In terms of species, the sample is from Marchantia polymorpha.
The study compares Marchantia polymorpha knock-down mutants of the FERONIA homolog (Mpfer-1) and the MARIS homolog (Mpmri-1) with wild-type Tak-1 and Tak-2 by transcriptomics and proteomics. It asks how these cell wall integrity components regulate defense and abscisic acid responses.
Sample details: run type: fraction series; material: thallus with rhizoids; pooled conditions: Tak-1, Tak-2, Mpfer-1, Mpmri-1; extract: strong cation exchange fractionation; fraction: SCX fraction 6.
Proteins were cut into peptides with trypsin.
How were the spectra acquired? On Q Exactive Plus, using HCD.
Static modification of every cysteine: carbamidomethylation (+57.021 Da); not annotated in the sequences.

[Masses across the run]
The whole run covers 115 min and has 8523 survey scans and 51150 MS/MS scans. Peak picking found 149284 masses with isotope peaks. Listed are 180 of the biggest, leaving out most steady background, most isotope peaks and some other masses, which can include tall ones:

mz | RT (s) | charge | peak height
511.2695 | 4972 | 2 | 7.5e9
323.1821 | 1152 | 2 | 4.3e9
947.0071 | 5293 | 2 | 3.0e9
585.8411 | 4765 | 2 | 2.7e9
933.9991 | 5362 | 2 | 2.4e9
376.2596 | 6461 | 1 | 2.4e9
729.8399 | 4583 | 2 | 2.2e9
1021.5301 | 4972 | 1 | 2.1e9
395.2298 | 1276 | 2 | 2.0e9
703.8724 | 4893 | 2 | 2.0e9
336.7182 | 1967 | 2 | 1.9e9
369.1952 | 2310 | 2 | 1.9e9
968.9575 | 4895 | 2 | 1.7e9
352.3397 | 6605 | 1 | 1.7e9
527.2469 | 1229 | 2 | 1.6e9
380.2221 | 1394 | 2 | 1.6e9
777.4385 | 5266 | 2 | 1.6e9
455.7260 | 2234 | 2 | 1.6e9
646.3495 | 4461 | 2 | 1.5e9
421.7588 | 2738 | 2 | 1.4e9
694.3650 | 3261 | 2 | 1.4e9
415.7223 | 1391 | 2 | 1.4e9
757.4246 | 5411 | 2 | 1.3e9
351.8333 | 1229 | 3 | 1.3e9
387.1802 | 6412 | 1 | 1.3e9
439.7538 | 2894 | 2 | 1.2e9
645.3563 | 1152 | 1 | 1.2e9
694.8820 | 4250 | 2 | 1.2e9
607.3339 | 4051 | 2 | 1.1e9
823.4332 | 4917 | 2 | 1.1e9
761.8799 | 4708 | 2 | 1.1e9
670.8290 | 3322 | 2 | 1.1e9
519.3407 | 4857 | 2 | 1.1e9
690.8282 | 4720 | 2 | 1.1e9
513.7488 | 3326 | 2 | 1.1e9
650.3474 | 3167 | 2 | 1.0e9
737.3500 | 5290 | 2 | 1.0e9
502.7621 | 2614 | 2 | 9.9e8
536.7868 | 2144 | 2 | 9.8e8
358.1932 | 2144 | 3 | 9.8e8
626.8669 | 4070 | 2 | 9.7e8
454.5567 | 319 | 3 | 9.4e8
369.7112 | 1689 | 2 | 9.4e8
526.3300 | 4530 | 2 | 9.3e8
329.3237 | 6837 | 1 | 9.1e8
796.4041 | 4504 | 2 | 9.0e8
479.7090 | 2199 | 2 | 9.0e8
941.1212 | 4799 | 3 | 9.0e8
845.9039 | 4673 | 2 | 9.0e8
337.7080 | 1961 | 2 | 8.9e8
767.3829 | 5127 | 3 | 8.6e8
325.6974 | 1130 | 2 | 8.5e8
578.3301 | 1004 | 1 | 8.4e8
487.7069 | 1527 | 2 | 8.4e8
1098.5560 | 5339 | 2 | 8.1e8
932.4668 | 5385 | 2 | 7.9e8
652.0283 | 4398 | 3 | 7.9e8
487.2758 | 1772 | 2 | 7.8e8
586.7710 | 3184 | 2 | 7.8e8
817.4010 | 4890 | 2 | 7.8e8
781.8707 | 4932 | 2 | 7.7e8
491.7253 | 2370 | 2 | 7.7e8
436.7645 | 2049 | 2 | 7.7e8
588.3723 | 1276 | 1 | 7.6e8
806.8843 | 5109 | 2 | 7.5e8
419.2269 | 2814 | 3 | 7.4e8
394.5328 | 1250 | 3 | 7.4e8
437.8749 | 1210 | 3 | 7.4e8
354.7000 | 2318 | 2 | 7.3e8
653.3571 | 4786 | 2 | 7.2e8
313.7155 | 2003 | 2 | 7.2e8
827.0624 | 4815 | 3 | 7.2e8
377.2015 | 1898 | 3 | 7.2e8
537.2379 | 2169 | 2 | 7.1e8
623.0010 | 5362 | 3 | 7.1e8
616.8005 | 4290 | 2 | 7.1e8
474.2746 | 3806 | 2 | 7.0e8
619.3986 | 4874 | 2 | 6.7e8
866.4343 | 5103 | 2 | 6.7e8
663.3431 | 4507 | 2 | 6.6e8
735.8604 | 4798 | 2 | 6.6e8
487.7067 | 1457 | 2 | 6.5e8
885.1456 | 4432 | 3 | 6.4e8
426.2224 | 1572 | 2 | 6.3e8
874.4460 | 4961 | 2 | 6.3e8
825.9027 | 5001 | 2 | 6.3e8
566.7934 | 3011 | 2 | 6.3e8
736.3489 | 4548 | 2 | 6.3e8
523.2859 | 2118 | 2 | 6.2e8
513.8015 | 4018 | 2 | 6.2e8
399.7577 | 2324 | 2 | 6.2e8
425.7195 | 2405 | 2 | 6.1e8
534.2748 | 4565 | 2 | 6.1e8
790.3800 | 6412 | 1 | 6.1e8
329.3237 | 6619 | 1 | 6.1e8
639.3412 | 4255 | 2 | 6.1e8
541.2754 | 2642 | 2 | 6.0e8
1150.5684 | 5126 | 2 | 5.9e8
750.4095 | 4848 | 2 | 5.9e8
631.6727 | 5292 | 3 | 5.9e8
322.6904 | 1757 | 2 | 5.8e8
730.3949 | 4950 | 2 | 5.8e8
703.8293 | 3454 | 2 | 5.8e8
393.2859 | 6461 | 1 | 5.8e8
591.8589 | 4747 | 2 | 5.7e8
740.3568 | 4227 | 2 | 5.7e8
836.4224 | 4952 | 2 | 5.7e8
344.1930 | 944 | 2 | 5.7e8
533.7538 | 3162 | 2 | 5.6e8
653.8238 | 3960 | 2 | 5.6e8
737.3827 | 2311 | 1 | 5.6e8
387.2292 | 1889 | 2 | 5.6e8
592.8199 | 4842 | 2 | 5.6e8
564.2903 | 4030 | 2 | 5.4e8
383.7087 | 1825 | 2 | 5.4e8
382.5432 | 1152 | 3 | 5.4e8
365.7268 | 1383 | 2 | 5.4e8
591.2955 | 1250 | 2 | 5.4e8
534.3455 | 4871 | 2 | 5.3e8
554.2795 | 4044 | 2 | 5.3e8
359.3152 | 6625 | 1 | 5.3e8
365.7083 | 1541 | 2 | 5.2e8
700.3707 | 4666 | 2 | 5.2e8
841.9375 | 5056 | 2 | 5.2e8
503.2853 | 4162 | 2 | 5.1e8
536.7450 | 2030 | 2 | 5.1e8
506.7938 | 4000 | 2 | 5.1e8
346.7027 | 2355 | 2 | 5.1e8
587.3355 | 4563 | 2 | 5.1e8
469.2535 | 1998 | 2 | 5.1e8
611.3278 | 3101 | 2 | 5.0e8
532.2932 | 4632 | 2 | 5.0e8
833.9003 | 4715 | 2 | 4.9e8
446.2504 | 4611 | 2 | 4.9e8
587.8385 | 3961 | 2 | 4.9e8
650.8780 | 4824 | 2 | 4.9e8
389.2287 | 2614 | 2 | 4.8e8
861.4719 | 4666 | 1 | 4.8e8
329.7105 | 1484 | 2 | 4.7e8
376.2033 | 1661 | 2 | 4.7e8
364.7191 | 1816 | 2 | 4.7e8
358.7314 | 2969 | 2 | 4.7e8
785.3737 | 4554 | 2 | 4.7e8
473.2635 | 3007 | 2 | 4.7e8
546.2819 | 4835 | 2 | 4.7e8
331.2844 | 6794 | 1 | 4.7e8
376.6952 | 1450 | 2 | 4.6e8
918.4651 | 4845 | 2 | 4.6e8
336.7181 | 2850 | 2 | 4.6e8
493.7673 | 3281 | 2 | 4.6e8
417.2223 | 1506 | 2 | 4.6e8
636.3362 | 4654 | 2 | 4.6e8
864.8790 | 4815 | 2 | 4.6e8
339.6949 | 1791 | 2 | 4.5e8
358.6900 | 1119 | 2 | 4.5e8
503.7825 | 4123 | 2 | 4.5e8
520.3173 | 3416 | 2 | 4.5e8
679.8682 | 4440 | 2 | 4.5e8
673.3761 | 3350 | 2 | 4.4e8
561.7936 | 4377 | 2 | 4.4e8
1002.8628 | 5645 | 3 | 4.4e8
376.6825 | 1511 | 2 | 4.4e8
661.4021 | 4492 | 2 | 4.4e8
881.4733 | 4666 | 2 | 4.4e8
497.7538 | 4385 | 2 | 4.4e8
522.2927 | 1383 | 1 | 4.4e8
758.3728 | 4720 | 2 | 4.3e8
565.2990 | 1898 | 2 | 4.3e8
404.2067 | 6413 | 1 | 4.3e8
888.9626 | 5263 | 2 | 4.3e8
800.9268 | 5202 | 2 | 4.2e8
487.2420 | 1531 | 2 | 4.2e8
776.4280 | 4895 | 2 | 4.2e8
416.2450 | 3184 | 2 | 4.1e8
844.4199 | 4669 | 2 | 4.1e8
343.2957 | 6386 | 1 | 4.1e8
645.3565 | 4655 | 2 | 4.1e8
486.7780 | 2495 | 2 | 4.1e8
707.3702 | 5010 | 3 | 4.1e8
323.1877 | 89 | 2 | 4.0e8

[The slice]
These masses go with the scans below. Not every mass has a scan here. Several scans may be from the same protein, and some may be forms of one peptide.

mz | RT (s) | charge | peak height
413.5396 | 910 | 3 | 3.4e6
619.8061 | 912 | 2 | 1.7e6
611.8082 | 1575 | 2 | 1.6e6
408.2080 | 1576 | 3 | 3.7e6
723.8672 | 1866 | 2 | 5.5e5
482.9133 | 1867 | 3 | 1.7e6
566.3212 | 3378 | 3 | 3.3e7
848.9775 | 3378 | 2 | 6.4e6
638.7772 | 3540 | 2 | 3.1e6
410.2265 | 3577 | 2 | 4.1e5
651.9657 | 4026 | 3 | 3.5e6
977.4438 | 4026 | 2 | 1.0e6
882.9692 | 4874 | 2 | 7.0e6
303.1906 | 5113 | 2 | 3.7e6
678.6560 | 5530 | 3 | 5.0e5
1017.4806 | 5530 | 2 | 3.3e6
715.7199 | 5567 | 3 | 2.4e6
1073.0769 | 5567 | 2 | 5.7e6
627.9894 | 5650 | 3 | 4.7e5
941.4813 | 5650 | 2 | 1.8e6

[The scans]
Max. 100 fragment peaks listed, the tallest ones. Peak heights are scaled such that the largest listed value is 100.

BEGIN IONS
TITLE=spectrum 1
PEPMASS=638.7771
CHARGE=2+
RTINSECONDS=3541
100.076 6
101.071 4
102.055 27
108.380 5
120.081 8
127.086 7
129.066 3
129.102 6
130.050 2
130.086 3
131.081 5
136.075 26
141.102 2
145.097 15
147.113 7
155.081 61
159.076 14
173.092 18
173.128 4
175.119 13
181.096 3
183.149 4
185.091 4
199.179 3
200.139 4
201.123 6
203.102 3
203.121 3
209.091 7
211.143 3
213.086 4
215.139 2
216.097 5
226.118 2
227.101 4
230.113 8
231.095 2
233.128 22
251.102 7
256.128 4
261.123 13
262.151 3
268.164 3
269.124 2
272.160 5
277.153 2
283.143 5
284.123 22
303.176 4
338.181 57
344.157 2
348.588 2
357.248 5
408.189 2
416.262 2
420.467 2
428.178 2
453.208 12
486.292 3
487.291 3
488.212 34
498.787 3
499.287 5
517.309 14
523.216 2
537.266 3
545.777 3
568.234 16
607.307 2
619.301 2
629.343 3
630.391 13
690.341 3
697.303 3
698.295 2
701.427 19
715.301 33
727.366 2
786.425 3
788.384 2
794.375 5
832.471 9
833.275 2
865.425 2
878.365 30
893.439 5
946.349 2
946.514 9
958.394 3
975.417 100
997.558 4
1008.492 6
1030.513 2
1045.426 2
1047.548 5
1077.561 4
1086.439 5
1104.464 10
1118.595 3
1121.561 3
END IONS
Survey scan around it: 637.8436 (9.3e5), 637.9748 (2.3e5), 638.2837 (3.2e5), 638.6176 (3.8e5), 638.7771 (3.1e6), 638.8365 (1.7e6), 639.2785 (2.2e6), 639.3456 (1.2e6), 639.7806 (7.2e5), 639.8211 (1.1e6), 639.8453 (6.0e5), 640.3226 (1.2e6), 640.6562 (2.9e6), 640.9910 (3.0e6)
Proposed sequence: ATEPYFDDYR (prob. 99%)
Source protein: Methyltransferase domain-containing protein (AXG93_2817s1200, A0A176W4D4)
Marked peaks: y1 (175.119); y2 (338.181); y3 (453.208); y4 (568.234); y5 (715.301); y6 (878.365); y7 (975.417); y7²⁺ (488.212); y8 (1104.464); b2 (173.092); y7-NH3 (958.394); y8-H2O (1086.439); b2-H2O (155.081); b3-H2O (284.123); a2 (145.097); int(TE-CO) (203.102); int(EP-H2O) (209.091); int(TE-H2O) (213.086); int(EP) (227.101); int(TE) (231.095); int(PY-CO) (233.128); int(PY) (261.123); int(PYF) (408.189); int(PYFD) (523.216); immonium E (102.055); immonium F (120.081); immonium Y (136.075)
Probably co-isolated: TVAIVGGDVYQR [z=2] - b2 (201.123); b3 (272.160); y2 (303.176); y7 (794.375); y8 (893.439); y10 (1077.561)

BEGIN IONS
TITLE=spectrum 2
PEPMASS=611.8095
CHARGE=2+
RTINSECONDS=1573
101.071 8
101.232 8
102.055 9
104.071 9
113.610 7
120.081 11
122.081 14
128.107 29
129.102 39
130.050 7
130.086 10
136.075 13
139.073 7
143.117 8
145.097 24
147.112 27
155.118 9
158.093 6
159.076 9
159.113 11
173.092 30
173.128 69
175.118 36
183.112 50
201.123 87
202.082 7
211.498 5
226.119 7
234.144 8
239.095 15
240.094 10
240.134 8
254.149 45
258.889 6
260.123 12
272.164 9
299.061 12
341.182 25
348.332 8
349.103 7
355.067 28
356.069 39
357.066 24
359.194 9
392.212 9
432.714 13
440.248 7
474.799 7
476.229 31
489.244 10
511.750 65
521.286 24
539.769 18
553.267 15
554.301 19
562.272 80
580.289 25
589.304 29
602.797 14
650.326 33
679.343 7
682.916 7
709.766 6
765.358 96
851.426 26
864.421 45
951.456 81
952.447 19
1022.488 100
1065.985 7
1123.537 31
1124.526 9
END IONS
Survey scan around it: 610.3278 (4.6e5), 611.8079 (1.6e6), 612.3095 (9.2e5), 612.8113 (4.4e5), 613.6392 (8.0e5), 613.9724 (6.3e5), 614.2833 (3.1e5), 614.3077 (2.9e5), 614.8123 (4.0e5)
Proposed sequence: VTASVDESMKR (prob. 99%)
Source protein: NADP-dependent oxidoreductase domain-containing protein (AXG93_1200s1250, A0A176WKV5)
Marked peaks: y1 (175.118); y4 (521.286); y5 (650.326); y6 (765.358); y7 (864.421); y7²⁺ (432.714); y8 (951.456); y8²⁺ (476.229); y9 (1022.488); y9²⁺ (511.750); y10 (1123.537); y10²⁺ (562.272); b2 (201.123); b3 (272.164); b4 (359.194); y1-NH3 (158.093); y10-H2O²⁺ (553.267); b2-H2O (183.112); b3-H2O (254.149); b4-H2O (341.182); b5-H2O (440.248); a2 (173.128); prec-H2O²⁺ (602.797); int(TA-CO) (145.097); int(AS) (159.076); int(TA) (173.092); int(TAS) (260.123); immonium E (102.055)

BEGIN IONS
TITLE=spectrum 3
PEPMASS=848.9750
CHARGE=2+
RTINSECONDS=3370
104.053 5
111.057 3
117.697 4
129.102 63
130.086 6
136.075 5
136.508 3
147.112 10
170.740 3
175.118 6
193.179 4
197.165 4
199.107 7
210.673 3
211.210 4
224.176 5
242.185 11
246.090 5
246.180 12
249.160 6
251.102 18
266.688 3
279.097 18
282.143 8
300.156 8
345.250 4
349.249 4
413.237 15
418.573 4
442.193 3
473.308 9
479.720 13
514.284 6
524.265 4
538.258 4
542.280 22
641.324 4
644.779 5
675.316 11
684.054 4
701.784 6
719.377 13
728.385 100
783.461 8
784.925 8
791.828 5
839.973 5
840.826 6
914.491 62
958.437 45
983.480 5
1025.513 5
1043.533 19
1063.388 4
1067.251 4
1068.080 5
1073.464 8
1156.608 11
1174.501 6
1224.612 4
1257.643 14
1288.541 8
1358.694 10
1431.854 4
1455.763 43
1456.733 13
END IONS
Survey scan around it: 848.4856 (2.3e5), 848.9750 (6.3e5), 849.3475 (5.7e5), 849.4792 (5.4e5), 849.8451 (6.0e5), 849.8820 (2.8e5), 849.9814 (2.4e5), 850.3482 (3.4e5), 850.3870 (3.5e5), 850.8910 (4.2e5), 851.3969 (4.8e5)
Proposed sequence: KIPTTLEPTQDGAVVK (prob. 99%)
Source protein: diaminopimelate epimerase (Mp_1g18610, A0AAF6ARM0)
Marked peaks: y1 (147.112); y2 (246.180); y3 (345.250); y5 (473.308); y9 (914.491); y10 (1043.533); y11 (1156.608); y14 (1455.763); y14²⁺ (728.385); y15²⁺ (784.925); b2 (242.185); b7 (783.461); y1-H2O (129.102); y1-NH3 (130.086); y10-H2O (1025.513); y14-H2O²⁺ (719.377); b2-H2O (224.176); prec-H2O²⁺ (839.973); int(PT) (199.107); int(PTT-H2O) (282.143); int(PTT) (300.156); int(IPTT) (413.237); int(PTQD) (442.193); int(PTTLE) (542.280)
Probably co-isolated: DYMNTDPADHDFTR [z=2] - y1 (175.118); b2 (279.097); y4 (538.258); y5 (675.316); y8 (958.437); y9 (1073.464); y10 (1174.501)

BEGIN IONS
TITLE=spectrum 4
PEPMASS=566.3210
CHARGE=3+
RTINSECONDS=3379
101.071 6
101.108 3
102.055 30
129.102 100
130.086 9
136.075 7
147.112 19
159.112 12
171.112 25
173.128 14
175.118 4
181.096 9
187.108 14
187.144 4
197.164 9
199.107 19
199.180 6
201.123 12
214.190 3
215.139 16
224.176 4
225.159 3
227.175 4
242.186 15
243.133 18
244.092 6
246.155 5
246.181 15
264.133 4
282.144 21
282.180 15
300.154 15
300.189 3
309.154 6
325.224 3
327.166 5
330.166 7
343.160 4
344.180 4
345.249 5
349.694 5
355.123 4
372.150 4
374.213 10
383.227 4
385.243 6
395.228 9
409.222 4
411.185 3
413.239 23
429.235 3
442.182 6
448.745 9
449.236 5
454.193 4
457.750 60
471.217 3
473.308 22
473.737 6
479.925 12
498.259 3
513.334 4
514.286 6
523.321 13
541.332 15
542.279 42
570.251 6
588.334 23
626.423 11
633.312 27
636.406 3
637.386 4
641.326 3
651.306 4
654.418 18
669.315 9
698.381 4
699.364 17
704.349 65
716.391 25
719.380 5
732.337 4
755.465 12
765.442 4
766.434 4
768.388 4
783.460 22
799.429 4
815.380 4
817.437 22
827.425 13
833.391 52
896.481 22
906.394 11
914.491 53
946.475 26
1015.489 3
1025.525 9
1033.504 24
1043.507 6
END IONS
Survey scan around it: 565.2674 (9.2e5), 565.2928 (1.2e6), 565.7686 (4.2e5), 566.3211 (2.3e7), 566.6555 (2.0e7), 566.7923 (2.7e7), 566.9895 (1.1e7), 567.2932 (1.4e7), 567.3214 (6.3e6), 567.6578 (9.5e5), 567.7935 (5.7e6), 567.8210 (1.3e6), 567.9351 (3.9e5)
Same neutral mass as scan 3, at another charge and at about the same time. Recurring here: that scan's b2, b7, y1, y2, y3, y5 and y9.
Proposed sequence: KIPTTLEPTQDGAVVK (prob. 99%)
Source protein: diaminopimelate epimerase (Mp_1g18610, A0AAF6ARM0)
Marked peaks: y1 (147.112); y2 (246.181); y3 (345.249); y3²⁺ (173.128); y5 (473.308); y6 (588.334); y7 (716.391); y8 (817.437); y8²⁺ (409.222); y9 (914.491); y9²⁺ (457.750); b2 (242.186); b5 (541.332); b6 (654.418); b7 (783.460); y1-H2O (129.102); y1-NH3 (130.086); y7-H2O (698.381); y7-NH3 (699.364); y7-H2O²⁺ (349.694); y8-H2O (799.429); y9-H2O (896.481); y9-H2O²⁺ (448.745); y9-NH3²⁺ (449.236); y10-H2O (1025.525); y14-H2O²⁺ (719.380); b2-H2O (224.176); b2-NH3 (225.159); b5-H2O (523.321); b6-H2O (636.406); b6-NH3 (637.386); b7-H2O (765.442); b7-NH3 (766.434); b7-H2O²⁺ (383.227); a1 (101.108); a2 (214.190); a6 (626.423); a7 (755.465); int(DGA) (244.092); int(PTT-H2O) (282.144); int(PTT) (300.154); int(PTQ-H2O) (309.154); int(PTQ) (327.166); int(DGAV) (343.160); int(TLE) (344.180); int(QDGA) (372.150); int(IPTT) (413.239); int(PTTLE) (542.279); int(PTQDGA) (570.251); immonium Q (101.071); immonium E (102.055)
Probably co-isolated: VSLEACVQAR [z=2] - y1 (175.118); b2 (187.108); y2 (246.155); b3 (300.189); y3 (374.213); b4 (429.235); y5 (633.312); y6 (704.349); y7 (833.391); y8 (946.475); y9 (1033.504)

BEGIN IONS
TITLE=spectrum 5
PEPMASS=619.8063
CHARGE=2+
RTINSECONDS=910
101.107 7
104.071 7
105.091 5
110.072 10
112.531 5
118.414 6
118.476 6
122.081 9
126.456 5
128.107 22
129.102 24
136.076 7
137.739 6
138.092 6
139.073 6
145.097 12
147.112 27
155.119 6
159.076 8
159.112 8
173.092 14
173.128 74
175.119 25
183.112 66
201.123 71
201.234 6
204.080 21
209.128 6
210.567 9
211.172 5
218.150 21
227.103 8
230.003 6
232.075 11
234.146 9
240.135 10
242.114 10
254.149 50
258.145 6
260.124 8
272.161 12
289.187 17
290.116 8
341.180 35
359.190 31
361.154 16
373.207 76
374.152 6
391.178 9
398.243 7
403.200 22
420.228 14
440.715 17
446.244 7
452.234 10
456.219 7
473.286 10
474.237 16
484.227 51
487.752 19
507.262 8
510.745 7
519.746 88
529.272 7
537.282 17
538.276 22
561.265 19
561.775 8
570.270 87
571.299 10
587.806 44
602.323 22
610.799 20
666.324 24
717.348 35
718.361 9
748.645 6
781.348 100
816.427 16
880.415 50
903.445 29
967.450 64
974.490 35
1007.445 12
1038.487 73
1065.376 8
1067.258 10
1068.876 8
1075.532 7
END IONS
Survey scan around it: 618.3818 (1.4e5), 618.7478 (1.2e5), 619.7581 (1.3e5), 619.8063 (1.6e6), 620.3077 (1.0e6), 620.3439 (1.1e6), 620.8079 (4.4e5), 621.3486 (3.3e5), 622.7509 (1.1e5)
Against scan 2, the neutral mass is about 15.99 Da heavier. Recurring here: that scan's b2, b3, b4 and y1. Moved by the same mass, divided by the ion's charge: that scan's y4 to 537.282, y5 to 666.324, y6 to 781.348, y7 to 880.415, y7²⁺ to 440.715.
Proposed sequence: VTASVDESM(ox)KR (prob. 99%)
Source protein: NADP-dependent oxidoreductase domain-containing protein (AXG93_1200s1250, A0A176WKV5)
Marked peaks: y1 (175.119); y4 (537.282); y5 (666.324); y6 (781.348); y6²⁺ (391.178); y7 (880.415); y7²⁺ (440.715); y8 (967.450); y8²⁺ (484.227); y9 (1038.487); y9²⁺ (519.746); y10²⁺ (570.270); b2 (201.123); b3 (272.161); b4 (359.190); y5-CH4SO (602.323); y6-CH4SO (717.348); y8-CH4SO (903.445); y9-CH4SO (974.490); y9-H2O²⁺ (510.745); y10-CH4SO (1075.532); y10-H2O²⁺ (561.265); b2-H2O (183.112); b3-H2O (254.149); b4-H2O (341.180); a2 (173.128); prec-CH4SO²⁺ (587.806); prec-H2O²⁺ (610.799); int(TA-CO) (145.097); int(AS) (159.076); int(TA) (173.092); int(ASV-H2O) (240.135); int(TAS-H2O) (242.114); int(ASV) (258.145); int(TAS) (260.124); immonium K (101.107)

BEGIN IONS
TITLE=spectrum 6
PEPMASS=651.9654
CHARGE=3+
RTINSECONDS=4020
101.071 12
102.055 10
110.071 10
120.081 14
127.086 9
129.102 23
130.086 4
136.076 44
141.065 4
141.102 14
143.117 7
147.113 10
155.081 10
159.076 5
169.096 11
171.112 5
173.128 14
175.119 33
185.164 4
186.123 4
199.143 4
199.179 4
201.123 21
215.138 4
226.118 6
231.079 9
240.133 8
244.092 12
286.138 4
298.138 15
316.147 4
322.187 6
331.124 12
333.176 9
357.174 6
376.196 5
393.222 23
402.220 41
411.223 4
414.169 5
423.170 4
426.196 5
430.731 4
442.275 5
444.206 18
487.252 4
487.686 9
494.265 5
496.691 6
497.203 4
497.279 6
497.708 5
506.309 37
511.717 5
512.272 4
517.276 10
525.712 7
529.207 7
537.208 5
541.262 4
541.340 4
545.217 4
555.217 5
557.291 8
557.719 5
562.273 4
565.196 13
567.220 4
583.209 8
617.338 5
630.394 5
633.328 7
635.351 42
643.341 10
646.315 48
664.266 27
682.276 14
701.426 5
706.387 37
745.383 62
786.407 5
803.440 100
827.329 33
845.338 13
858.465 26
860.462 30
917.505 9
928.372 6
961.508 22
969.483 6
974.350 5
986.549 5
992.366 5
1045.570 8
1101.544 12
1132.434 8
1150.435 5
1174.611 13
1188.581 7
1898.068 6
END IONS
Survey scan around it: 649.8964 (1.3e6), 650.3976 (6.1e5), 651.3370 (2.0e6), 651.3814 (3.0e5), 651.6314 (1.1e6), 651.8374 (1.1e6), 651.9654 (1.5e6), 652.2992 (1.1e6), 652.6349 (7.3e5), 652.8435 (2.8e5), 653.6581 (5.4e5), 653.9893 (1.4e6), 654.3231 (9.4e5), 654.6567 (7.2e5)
Proposed sequence: ESDNHVYM(ox)TGPAEIAFR via the M+1 peak (prob. 99%)
Source protein: diaminopimelate epimerase (Mp_1g18610, A0AAF6ARM0)
Marked peaks: y1 (175.119); y2 (322.187); y3 (393.222); y4 (506.309); y5 (635.351); y6 (706.387); y7 (803.440); y7²⁺ (402.220); y8 (860.462); y8²⁺ (430.731); y9 (961.508); y14³⁺ (541.262); b5 (583.209); b6 (682.276); b7 (845.338); b7²⁺ (423.170); b8 (992.366); b8²⁺ (496.691); b10 (1150.435); y3-NH3 (376.196); y5-H2O (617.338); y7-NH3 (786.407); b5-H2O (565.196); b6-H2O (664.266); b7-H2O (827.329); b7-H2O²⁺ (414.169); b8-CH4SO (928.372); b8-H2O (974.350); b8-H2O²⁺ (487.686); b10-H2O (1132.434); b10-NH3²⁺ (567.220); a1 (102.055); a5 (555.217); int(GP-CO) (127.086); int(TG-H2O) (141.065); int(PA-CO) (141.102); int(GP) (155.081); int(TG) (159.076); int(PA) (169.096); int(GPA) (226.118); int(PAE) (298.138); int(PAEI) (411.223); immonium H (110.071); immonium F (120.081); immonium Y (136.076)

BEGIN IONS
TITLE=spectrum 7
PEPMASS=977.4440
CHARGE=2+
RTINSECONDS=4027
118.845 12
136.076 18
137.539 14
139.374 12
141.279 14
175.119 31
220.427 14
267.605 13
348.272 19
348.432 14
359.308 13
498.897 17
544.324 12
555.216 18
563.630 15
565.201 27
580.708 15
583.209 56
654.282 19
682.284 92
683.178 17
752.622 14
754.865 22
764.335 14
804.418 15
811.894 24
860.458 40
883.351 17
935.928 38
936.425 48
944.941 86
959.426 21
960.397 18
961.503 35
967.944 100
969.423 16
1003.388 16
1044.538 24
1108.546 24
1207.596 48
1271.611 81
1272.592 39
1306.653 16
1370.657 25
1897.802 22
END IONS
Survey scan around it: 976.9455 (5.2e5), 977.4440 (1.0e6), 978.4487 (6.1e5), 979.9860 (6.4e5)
Proposed sequence: ESDNHVYM(ox)TGPAEIAFR via the M+1 peak (prob. 90%)
Source protein: diaminopimelate epimerase (Mp_1g18610, A0AAF6ARM0)
Marked peaks: y1 (175.119); y8 (860.458); y9 (961.503); y10 (1108.546); y11 (1271.611); y12 (1370.657); b5 (583.209); b6 (682.284); b5-H2O (565.201); a5 (555.216); a6 (654.282); prec-CH4SO²⁺ (944.941); prec-H2O²⁺ (967.944); immonium Y (136.076)

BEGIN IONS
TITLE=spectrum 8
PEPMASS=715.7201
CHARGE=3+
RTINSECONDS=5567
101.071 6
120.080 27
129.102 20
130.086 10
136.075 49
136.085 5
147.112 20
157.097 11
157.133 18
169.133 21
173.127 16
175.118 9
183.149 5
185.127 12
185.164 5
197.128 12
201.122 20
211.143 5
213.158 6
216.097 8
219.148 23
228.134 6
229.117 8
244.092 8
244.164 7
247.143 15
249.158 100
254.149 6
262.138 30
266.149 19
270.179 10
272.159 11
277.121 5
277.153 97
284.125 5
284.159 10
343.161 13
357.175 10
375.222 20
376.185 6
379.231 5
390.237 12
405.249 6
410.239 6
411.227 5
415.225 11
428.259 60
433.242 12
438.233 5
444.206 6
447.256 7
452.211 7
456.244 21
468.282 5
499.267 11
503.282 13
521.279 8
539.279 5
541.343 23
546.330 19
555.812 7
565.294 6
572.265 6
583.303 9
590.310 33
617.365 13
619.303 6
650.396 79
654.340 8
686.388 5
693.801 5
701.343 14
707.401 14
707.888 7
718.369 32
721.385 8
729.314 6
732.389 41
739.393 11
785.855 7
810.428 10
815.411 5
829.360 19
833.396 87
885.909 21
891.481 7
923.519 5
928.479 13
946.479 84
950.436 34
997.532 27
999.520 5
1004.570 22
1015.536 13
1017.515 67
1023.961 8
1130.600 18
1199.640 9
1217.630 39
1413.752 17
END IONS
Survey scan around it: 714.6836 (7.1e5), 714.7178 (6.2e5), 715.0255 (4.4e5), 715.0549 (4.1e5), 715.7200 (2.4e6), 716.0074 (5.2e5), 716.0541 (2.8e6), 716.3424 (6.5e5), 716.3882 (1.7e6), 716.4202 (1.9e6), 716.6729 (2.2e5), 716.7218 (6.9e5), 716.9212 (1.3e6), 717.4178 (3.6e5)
Proposed sequence: IYIGVADPVSLALDQSQLDK (prob. 99%)
Source protein: NAD(P)H-quinone oxidoreductase subunit M, chloroplastic (AXG93_4776s1130, A0A176VSD7)
Marked peaks: y1 (147.112); y2 (262.138); y3 (375.222); y4 (503.282); y5 (590.310); y6 (718.369); y7 (833.396); y8 (946.479); y9 (1017.515); y10 (1130.600); y11 (1217.630); y13 (1413.752); b2 (277.153); b3 (390.237); b4 (447.256); b5 (546.330); b6 (617.365); b7 (732.389); b10 (1015.536); y1-H2O (129.102); y1-NH3 (130.086); y6-NH3 (701.343); b10-H2O (997.532); a2 (249.158); int(GV) (157.097); int(LA-CO) (157.133); int(PV-CO) (169.133); int(SL-CO) (173.127); int(LA) (185.127); int(PV) (197.128); int(SL) (201.122); int(QS) (216.097); int(GVA) (228.134); int(LD) (229.117); int(DQ) (244.092); int(SLA-H2O) (254.149); int(PVS-H2O) (266.149); int(IGV) (270.179); int(SLA) (272.159); int(ADP) (284.125); int(PVS) (284.159); int(GVAD) (343.161); int(LDQ) (357.175); int(YIGV) (433.242); int(LDQS) (444.206); int(PVSLA) (468.282); immonium Q (101.071); immonium Y (136.075)

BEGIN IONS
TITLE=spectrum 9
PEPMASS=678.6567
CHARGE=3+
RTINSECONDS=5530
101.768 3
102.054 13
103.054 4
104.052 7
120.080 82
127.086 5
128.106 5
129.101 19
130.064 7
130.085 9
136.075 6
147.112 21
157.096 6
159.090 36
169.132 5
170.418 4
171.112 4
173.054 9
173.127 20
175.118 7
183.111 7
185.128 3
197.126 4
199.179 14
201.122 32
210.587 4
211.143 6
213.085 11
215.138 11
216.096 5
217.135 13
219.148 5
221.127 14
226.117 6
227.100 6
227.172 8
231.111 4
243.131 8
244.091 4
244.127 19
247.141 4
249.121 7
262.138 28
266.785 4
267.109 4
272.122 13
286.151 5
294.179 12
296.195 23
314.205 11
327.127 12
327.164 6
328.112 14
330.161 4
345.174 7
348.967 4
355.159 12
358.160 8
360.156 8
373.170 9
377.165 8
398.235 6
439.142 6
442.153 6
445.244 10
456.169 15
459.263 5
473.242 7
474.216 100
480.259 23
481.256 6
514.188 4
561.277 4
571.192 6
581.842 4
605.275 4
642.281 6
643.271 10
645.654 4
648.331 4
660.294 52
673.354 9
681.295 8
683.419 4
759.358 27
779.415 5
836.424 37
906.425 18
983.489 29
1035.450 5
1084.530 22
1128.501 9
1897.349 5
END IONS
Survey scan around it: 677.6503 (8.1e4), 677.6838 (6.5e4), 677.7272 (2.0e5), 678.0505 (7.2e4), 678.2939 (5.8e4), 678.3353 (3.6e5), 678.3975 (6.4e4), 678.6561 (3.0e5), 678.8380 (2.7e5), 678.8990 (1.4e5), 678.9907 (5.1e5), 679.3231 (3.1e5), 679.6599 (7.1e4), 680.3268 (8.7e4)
Proposed sequence: VTLMLDPDNEFVWPDDK (prob. 99%)
Source protein: NAD(P)H-quinone oxidoreductase subunit M, chloroplastic (AXG93_4776s1130, A0A176VSD7)
Marked peaks: y1 (147.112); y2 (262.138); y3 (377.165); y4 (474.216); y5 (660.294); y6 (759.358); y7 (906.425); y11²⁺ (681.295); b2 (201.122); b3 (314.205); b4 (445.244); b6 (673.354); y1-H2O (129.101); y1-NH3 (130.085); y2-H2O (244.127); y5-H2O (642.281); y5-NH3 (643.271); b2-H2O (183.111); b3-H2O (296.195); a2 (173.127); int(TL-H2O) (197.126); int(DP) (213.085); int(TL) (215.138); int(NE-CO) (216.096); int(FV-CO) (219.148); int(NE) (244.091); int(FV) (247.141); int(VW) (286.151); int(PDN) (327.127); int(DPD) (328.112); int(MLD) (360.156); int(DPDN) (442.153); int(PDNE) (456.169); int(TLML) (459.263); int(LMLD) (473.242); int(WPDD) (514.188); immonium E (102.054); immonium M (104.052); immonium F (120.080); immonium W (159.090)

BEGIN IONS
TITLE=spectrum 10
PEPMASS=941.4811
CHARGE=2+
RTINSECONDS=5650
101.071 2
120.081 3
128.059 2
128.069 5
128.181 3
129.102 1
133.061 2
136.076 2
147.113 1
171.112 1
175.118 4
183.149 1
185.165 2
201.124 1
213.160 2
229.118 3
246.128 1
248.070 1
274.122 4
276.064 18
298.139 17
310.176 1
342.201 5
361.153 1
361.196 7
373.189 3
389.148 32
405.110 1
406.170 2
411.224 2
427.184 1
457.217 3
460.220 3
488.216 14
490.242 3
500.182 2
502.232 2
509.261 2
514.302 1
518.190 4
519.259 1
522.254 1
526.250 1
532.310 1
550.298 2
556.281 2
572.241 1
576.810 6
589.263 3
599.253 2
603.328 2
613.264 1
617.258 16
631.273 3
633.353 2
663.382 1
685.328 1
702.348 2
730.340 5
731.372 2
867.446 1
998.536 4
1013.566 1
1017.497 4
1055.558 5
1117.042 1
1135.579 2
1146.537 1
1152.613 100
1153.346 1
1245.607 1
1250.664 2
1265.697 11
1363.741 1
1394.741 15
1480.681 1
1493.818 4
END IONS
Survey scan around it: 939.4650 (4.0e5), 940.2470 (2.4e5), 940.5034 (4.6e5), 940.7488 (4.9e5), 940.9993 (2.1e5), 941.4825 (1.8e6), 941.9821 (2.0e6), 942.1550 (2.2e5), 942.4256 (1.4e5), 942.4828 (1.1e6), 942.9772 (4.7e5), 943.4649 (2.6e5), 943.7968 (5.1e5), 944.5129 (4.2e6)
Proposed sequence: DCLVELPGGPLQIEWR (prob. 99%)
Source protein: diaminopimelate epimerase (Mp_1g18610, A0AAF6ARM0)
Marked peaks: y1 (175.118); y2 (361.196); y3 (490.242); y4 (603.328); y8 (998.536); y9 (1055.558); y10 (1152.613); y10²⁺ (576.810); y11 (1265.697); y11²⁺ (633.353); y12 (1394.741); y13 (1493.818); b2 (276.064); b3 (389.148); b4 (488.216); b5 (617.258); b6 (730.340); y10-NH3 (1135.579); b5-H2O (599.253); a2 (248.070); a3 (361.153); a4 (460.220); a5 (589.263); a6 (702.348); int(LV-CO) (185.165); int(VE-CO) (201.124); int(LV) (213.160); int(VE) (229.118); int(CL-CO) (246.128); int(CL) (274.122); int(LVE) (342.201); int(CLV) (373.189); int(CLVE) (502.232); int(PGGPLQ) (550.298); immonium Q (101.071)

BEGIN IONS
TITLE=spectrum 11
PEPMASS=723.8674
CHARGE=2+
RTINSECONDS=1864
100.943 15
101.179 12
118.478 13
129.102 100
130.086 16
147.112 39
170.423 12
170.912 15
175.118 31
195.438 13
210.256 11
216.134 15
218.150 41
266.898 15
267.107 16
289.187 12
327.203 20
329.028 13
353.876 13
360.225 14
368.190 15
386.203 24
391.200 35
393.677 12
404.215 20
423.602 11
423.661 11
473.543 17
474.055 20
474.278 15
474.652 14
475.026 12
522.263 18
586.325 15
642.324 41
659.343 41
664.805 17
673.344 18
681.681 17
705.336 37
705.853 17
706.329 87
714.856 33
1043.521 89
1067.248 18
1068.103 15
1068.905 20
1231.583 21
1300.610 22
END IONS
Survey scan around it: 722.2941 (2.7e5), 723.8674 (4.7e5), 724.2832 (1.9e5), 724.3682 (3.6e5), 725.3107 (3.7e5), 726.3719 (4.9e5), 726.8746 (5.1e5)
Proposed sequence: KSSTPCISPEAAAK (prob. 99%)
Source protein: diaminopimelate epimerase (Mp_1g18610, A0AAF6ARM0)
Marked peaks: y1 (147.112); y2 (218.150); y3 (289.187); y4 (360.225); y6 (586.325); y7 (673.344); y10 (1043.521); y10²⁺ (522.263); y12 (1231.583); b2 (216.134); b4 (404.215); b13 (1300.610); y1-H2O (129.102); y1-NH3 (130.086); b4-H2O (386.203); prec-H2O²⁺ (714.856)

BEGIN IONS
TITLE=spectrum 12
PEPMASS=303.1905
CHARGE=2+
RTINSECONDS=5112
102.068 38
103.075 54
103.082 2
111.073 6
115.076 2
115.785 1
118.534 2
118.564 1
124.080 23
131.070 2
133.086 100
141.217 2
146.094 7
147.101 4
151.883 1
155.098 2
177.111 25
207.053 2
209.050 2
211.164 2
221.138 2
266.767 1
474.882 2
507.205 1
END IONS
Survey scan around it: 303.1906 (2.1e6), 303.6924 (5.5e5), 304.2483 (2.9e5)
Proposed sequence: unassigned

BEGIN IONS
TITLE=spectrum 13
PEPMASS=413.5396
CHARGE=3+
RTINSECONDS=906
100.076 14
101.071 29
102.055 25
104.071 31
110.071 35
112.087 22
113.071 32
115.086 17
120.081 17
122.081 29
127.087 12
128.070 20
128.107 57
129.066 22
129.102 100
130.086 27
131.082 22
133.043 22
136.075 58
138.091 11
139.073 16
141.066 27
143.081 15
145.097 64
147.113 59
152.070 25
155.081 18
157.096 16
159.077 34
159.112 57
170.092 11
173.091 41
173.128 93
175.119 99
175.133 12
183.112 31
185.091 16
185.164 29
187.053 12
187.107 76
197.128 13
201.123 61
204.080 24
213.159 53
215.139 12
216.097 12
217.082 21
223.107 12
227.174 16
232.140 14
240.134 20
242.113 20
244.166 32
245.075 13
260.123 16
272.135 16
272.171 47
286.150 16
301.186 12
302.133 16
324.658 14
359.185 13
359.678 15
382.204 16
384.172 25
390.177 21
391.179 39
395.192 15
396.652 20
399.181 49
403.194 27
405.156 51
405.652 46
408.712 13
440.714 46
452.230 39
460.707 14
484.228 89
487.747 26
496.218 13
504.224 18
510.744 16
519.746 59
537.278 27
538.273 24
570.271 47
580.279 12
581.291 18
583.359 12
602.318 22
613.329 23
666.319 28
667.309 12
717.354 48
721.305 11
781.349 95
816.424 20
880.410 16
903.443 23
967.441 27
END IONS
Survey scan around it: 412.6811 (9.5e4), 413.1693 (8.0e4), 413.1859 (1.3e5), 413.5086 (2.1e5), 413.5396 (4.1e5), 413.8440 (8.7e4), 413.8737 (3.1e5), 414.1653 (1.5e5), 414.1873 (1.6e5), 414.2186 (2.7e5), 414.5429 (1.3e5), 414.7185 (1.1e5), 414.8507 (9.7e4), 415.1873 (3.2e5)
The same neutral mass as scan 5, in a different charge state and at about the same time. Shared peaks include scan 5's y6, y6²⁺, y7, y7²⁺, y8, y8²⁺, y9²⁺ and y10²⁺.
Proposed sequence: VTASVDESM(ox)KR (prob. 99%)
Source protein: NADP-dependent oxidoreductase domain-containing protein (AXG93_1200s1250, A0A176WKV5)
Marked peaks: y1 (175.119); y4 (537.278); y5 (666.319); y6 (781.349); y6²⁺ (391.179); y7 (880.410); y7²⁺ (440.714); y8 (967.441); y8²⁺ (484.228); y9²⁺ (519.746); y10²⁺ (570.271); b2 (201.123); y5-H2O²⁺ (324.658); y6-CH4SO (717.354); y7-CH4SO (816.424); y7-CH4SO²⁺ (408.712); y8-CH4SO²⁺ (452.230); y9-CH4SO²⁺ (487.747); y9-H2O²⁺ (510.744); y10-CH4SO²⁺ (538.273); b2-H2O (183.112); a2 (173.128); a3 (244.166); int(TAS-H2O) (242.113); int(TAS) (260.123); int(SVD) (302.133); immonium E (102.055); immonium R-NH3 (112.087)

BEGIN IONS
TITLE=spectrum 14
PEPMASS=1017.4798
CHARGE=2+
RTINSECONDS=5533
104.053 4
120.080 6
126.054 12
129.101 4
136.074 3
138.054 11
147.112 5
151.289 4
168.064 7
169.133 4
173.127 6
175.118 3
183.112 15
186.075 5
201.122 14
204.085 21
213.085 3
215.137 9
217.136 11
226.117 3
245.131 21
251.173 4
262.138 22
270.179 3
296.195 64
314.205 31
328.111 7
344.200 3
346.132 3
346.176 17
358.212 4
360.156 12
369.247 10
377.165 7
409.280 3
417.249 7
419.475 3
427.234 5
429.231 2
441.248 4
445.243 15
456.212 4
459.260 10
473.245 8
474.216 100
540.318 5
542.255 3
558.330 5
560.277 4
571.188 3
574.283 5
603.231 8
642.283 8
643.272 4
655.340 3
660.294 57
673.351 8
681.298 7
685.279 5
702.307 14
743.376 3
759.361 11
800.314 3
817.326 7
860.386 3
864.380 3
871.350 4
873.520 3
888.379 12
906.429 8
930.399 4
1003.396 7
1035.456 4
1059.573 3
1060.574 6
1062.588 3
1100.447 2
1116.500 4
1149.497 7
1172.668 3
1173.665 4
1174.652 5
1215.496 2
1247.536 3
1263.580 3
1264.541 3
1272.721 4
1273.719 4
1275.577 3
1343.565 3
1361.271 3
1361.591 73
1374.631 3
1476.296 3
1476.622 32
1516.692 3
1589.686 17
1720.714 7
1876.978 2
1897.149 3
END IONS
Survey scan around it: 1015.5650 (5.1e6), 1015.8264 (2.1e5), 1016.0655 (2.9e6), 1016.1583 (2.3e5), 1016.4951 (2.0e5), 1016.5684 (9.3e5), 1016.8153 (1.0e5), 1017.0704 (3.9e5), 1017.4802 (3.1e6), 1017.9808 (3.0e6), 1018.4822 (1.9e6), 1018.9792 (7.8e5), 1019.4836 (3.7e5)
The same neutral mass as scan 9, at another charge and at about the same time. The peaks in common include scan 9's y1, y2, y3, y4, y5, y6, y7 and y11²⁺.
Proposed sequence: VTLMLDPDNEFVWPDDK (prob. 99%)
Source protein: NAD(P)H-quinone oxidoreductase subunit M, chloroplastic (AXG93_4776s1130, A0A176VSD7)
Marked peaks: y1 (147.112); y2 (262.138); y3 (377.165); y4 (474.216); y5 (660.294); y6 (759.361); y7 (906.429); y10 (1264.541); y11 (1361.591); y11²⁺ (681.298); y12 (1476.622); b2 (201.122); b3 (314.205); b4 (445.243); b5 (558.330); b6 (673.351); b11 (1275.577); y1-H2O (129.101); y5-H2O (642.283); y5-NH3 (643.272); b2-H2O (183.112); b3-H2O (296.195); b4-H2O (427.234); b5-H2O (540.318); b6-H2O (655.340); a2 (173.127); a4 (417.249); int(DP) (213.085); int(TL) (215.137); int(LM-CO) (217.136); int(LM) (245.131); int(DPD) (328.111); int(TLM) (346.176); int(LML) (358.212); int(MLD) (360.156); int(TLML) (459.260); int(PDNEFV) (702.307); immonium M (104.053); immonium F (120.080)

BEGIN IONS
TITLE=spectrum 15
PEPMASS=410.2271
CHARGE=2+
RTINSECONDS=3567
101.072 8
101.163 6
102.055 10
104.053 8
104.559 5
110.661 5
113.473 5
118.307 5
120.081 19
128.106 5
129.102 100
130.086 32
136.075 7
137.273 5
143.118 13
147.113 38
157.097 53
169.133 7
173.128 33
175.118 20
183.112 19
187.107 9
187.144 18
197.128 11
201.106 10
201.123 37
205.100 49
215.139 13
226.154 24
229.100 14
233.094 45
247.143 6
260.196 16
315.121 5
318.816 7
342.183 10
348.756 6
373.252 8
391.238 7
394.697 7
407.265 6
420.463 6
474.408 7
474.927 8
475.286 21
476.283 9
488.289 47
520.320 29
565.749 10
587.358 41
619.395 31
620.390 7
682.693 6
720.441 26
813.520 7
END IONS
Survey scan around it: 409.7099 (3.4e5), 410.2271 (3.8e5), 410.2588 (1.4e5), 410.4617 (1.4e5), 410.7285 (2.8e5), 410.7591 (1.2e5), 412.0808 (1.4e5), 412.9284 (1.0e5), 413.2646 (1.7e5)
Proposed sequence: TMVPMLK (prob. 99%)
Source protein: Methyltransferase domain-containing protein (AXG93_2817s1200, A0A176W4D4)
Marked peaks: y1 (147.113); y2 (260.196); y3 (391.238); y4 (488.289); y5 (587.358); b2 (233.094); y1-H2O (129.102); y1-NH3 (130.086); a2 (205.100); int(PML) (342.183); immonium M (104.053)

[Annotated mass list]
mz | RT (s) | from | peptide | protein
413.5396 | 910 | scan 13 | VTASVDESM(ox)KR | NADP-dependent oxidoreductase domain-containing protein (A0A176WKV5)
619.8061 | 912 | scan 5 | VTASVDESM(ox)KR | NADP-dependent oxidoreductase domain-containing protein (A0A176WKV5)
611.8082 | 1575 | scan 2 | VTASVDESMKR | NADP-dependent oxidoreductase domain-containing protein (A0A176WKV5)
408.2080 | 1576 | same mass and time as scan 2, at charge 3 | VTASVDESMKR | NADP-dependent oxidoreductase domain-containing protein (A0A176WKV5)
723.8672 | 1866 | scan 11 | KSSTPCISPEAAAK | diaminopimelate epimerase (A0AAF6ARM0)
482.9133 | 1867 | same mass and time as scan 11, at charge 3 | KSSTPCISPEAAAK | diaminopimelate epimerase (A0AAF6ARM0)
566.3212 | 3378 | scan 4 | KIPTTLEPTQDGAVVK | diaminopimelate epimerase (A0AAF6ARM0)
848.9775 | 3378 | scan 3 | KIPTTLEPTQDGAVVK | diaminopimelate epimerase (A0AAF6ARM0)
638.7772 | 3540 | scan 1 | ATEPYFDDYR | Methyltransferase domain-containing protein (A0A176W4D4)
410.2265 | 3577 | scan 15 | TMVPMLK | Methyltransferase domain-containing protein (A0A176W4D4)
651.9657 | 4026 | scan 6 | ESDNHVYM(ox)TGPAEIAFR via the M+1 peak | diaminopimelate epimerase (A0AAF6ARM0)
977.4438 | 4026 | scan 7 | ESDNHVYM(ox)TGPAEIAFR via the M+1 peak | diaminopimelate epimerase (A0AAF6ARM0)
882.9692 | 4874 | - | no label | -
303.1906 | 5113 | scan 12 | no label | -
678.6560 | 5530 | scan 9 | VTLMLDPDNEFVWPDDK | NAD(P)H-quinone oxidoreductase subunit M, chloroplastic (A0A176VSD7)
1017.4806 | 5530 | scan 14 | VTLMLDPDNEFVWPDDK | NAD(P)H-quinone oxidoreductase subunit M, chloroplastic (A0A176VSD7)
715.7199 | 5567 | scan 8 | IYIGVADPVSLALDQSQLDK | NAD(P)H-quinone oxidoreductase subunit M, chloroplastic (A0A176VSD7)
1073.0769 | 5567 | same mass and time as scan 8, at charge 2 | IYIGVADPVSLALDQSQLDK | NAD(P)H-quinone oxidoreductase subunit M, chloroplastic (A0A176VSD7)
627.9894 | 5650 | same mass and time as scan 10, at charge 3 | DCLVELPGGPLQIEWR | diaminopimelate epimerase (A0AAF6ARM0)
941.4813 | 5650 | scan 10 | DCLVELPGGPLQIEWR | diaminopimelate epimerase (A0AAF6ARM0)

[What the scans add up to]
- Scans 1 and 15: 2 peptides of Methyltransferase domain-containing protein (AXG93_2817s1200, A0A176W4D4). These scans cover residues 192-198 and 331-340 of its 373 residues.
- Scans 3, 4, 6, 7, 10 and 11: 4 peptides of diaminopimelate epimerase (Mp_1g18610, A0AAF6ARM0). These scans cover residues 114-127, 222-237 and 339-371 of its 376 residues.
- Scans 8, 9 and 14: 2 peptides of NAD(P)H-quinone oxidoreductase subunit M, chloroplastic (AXG93_4776s1130, A0A176VSD7). These scans cover residues 131-167 of its 243 residues.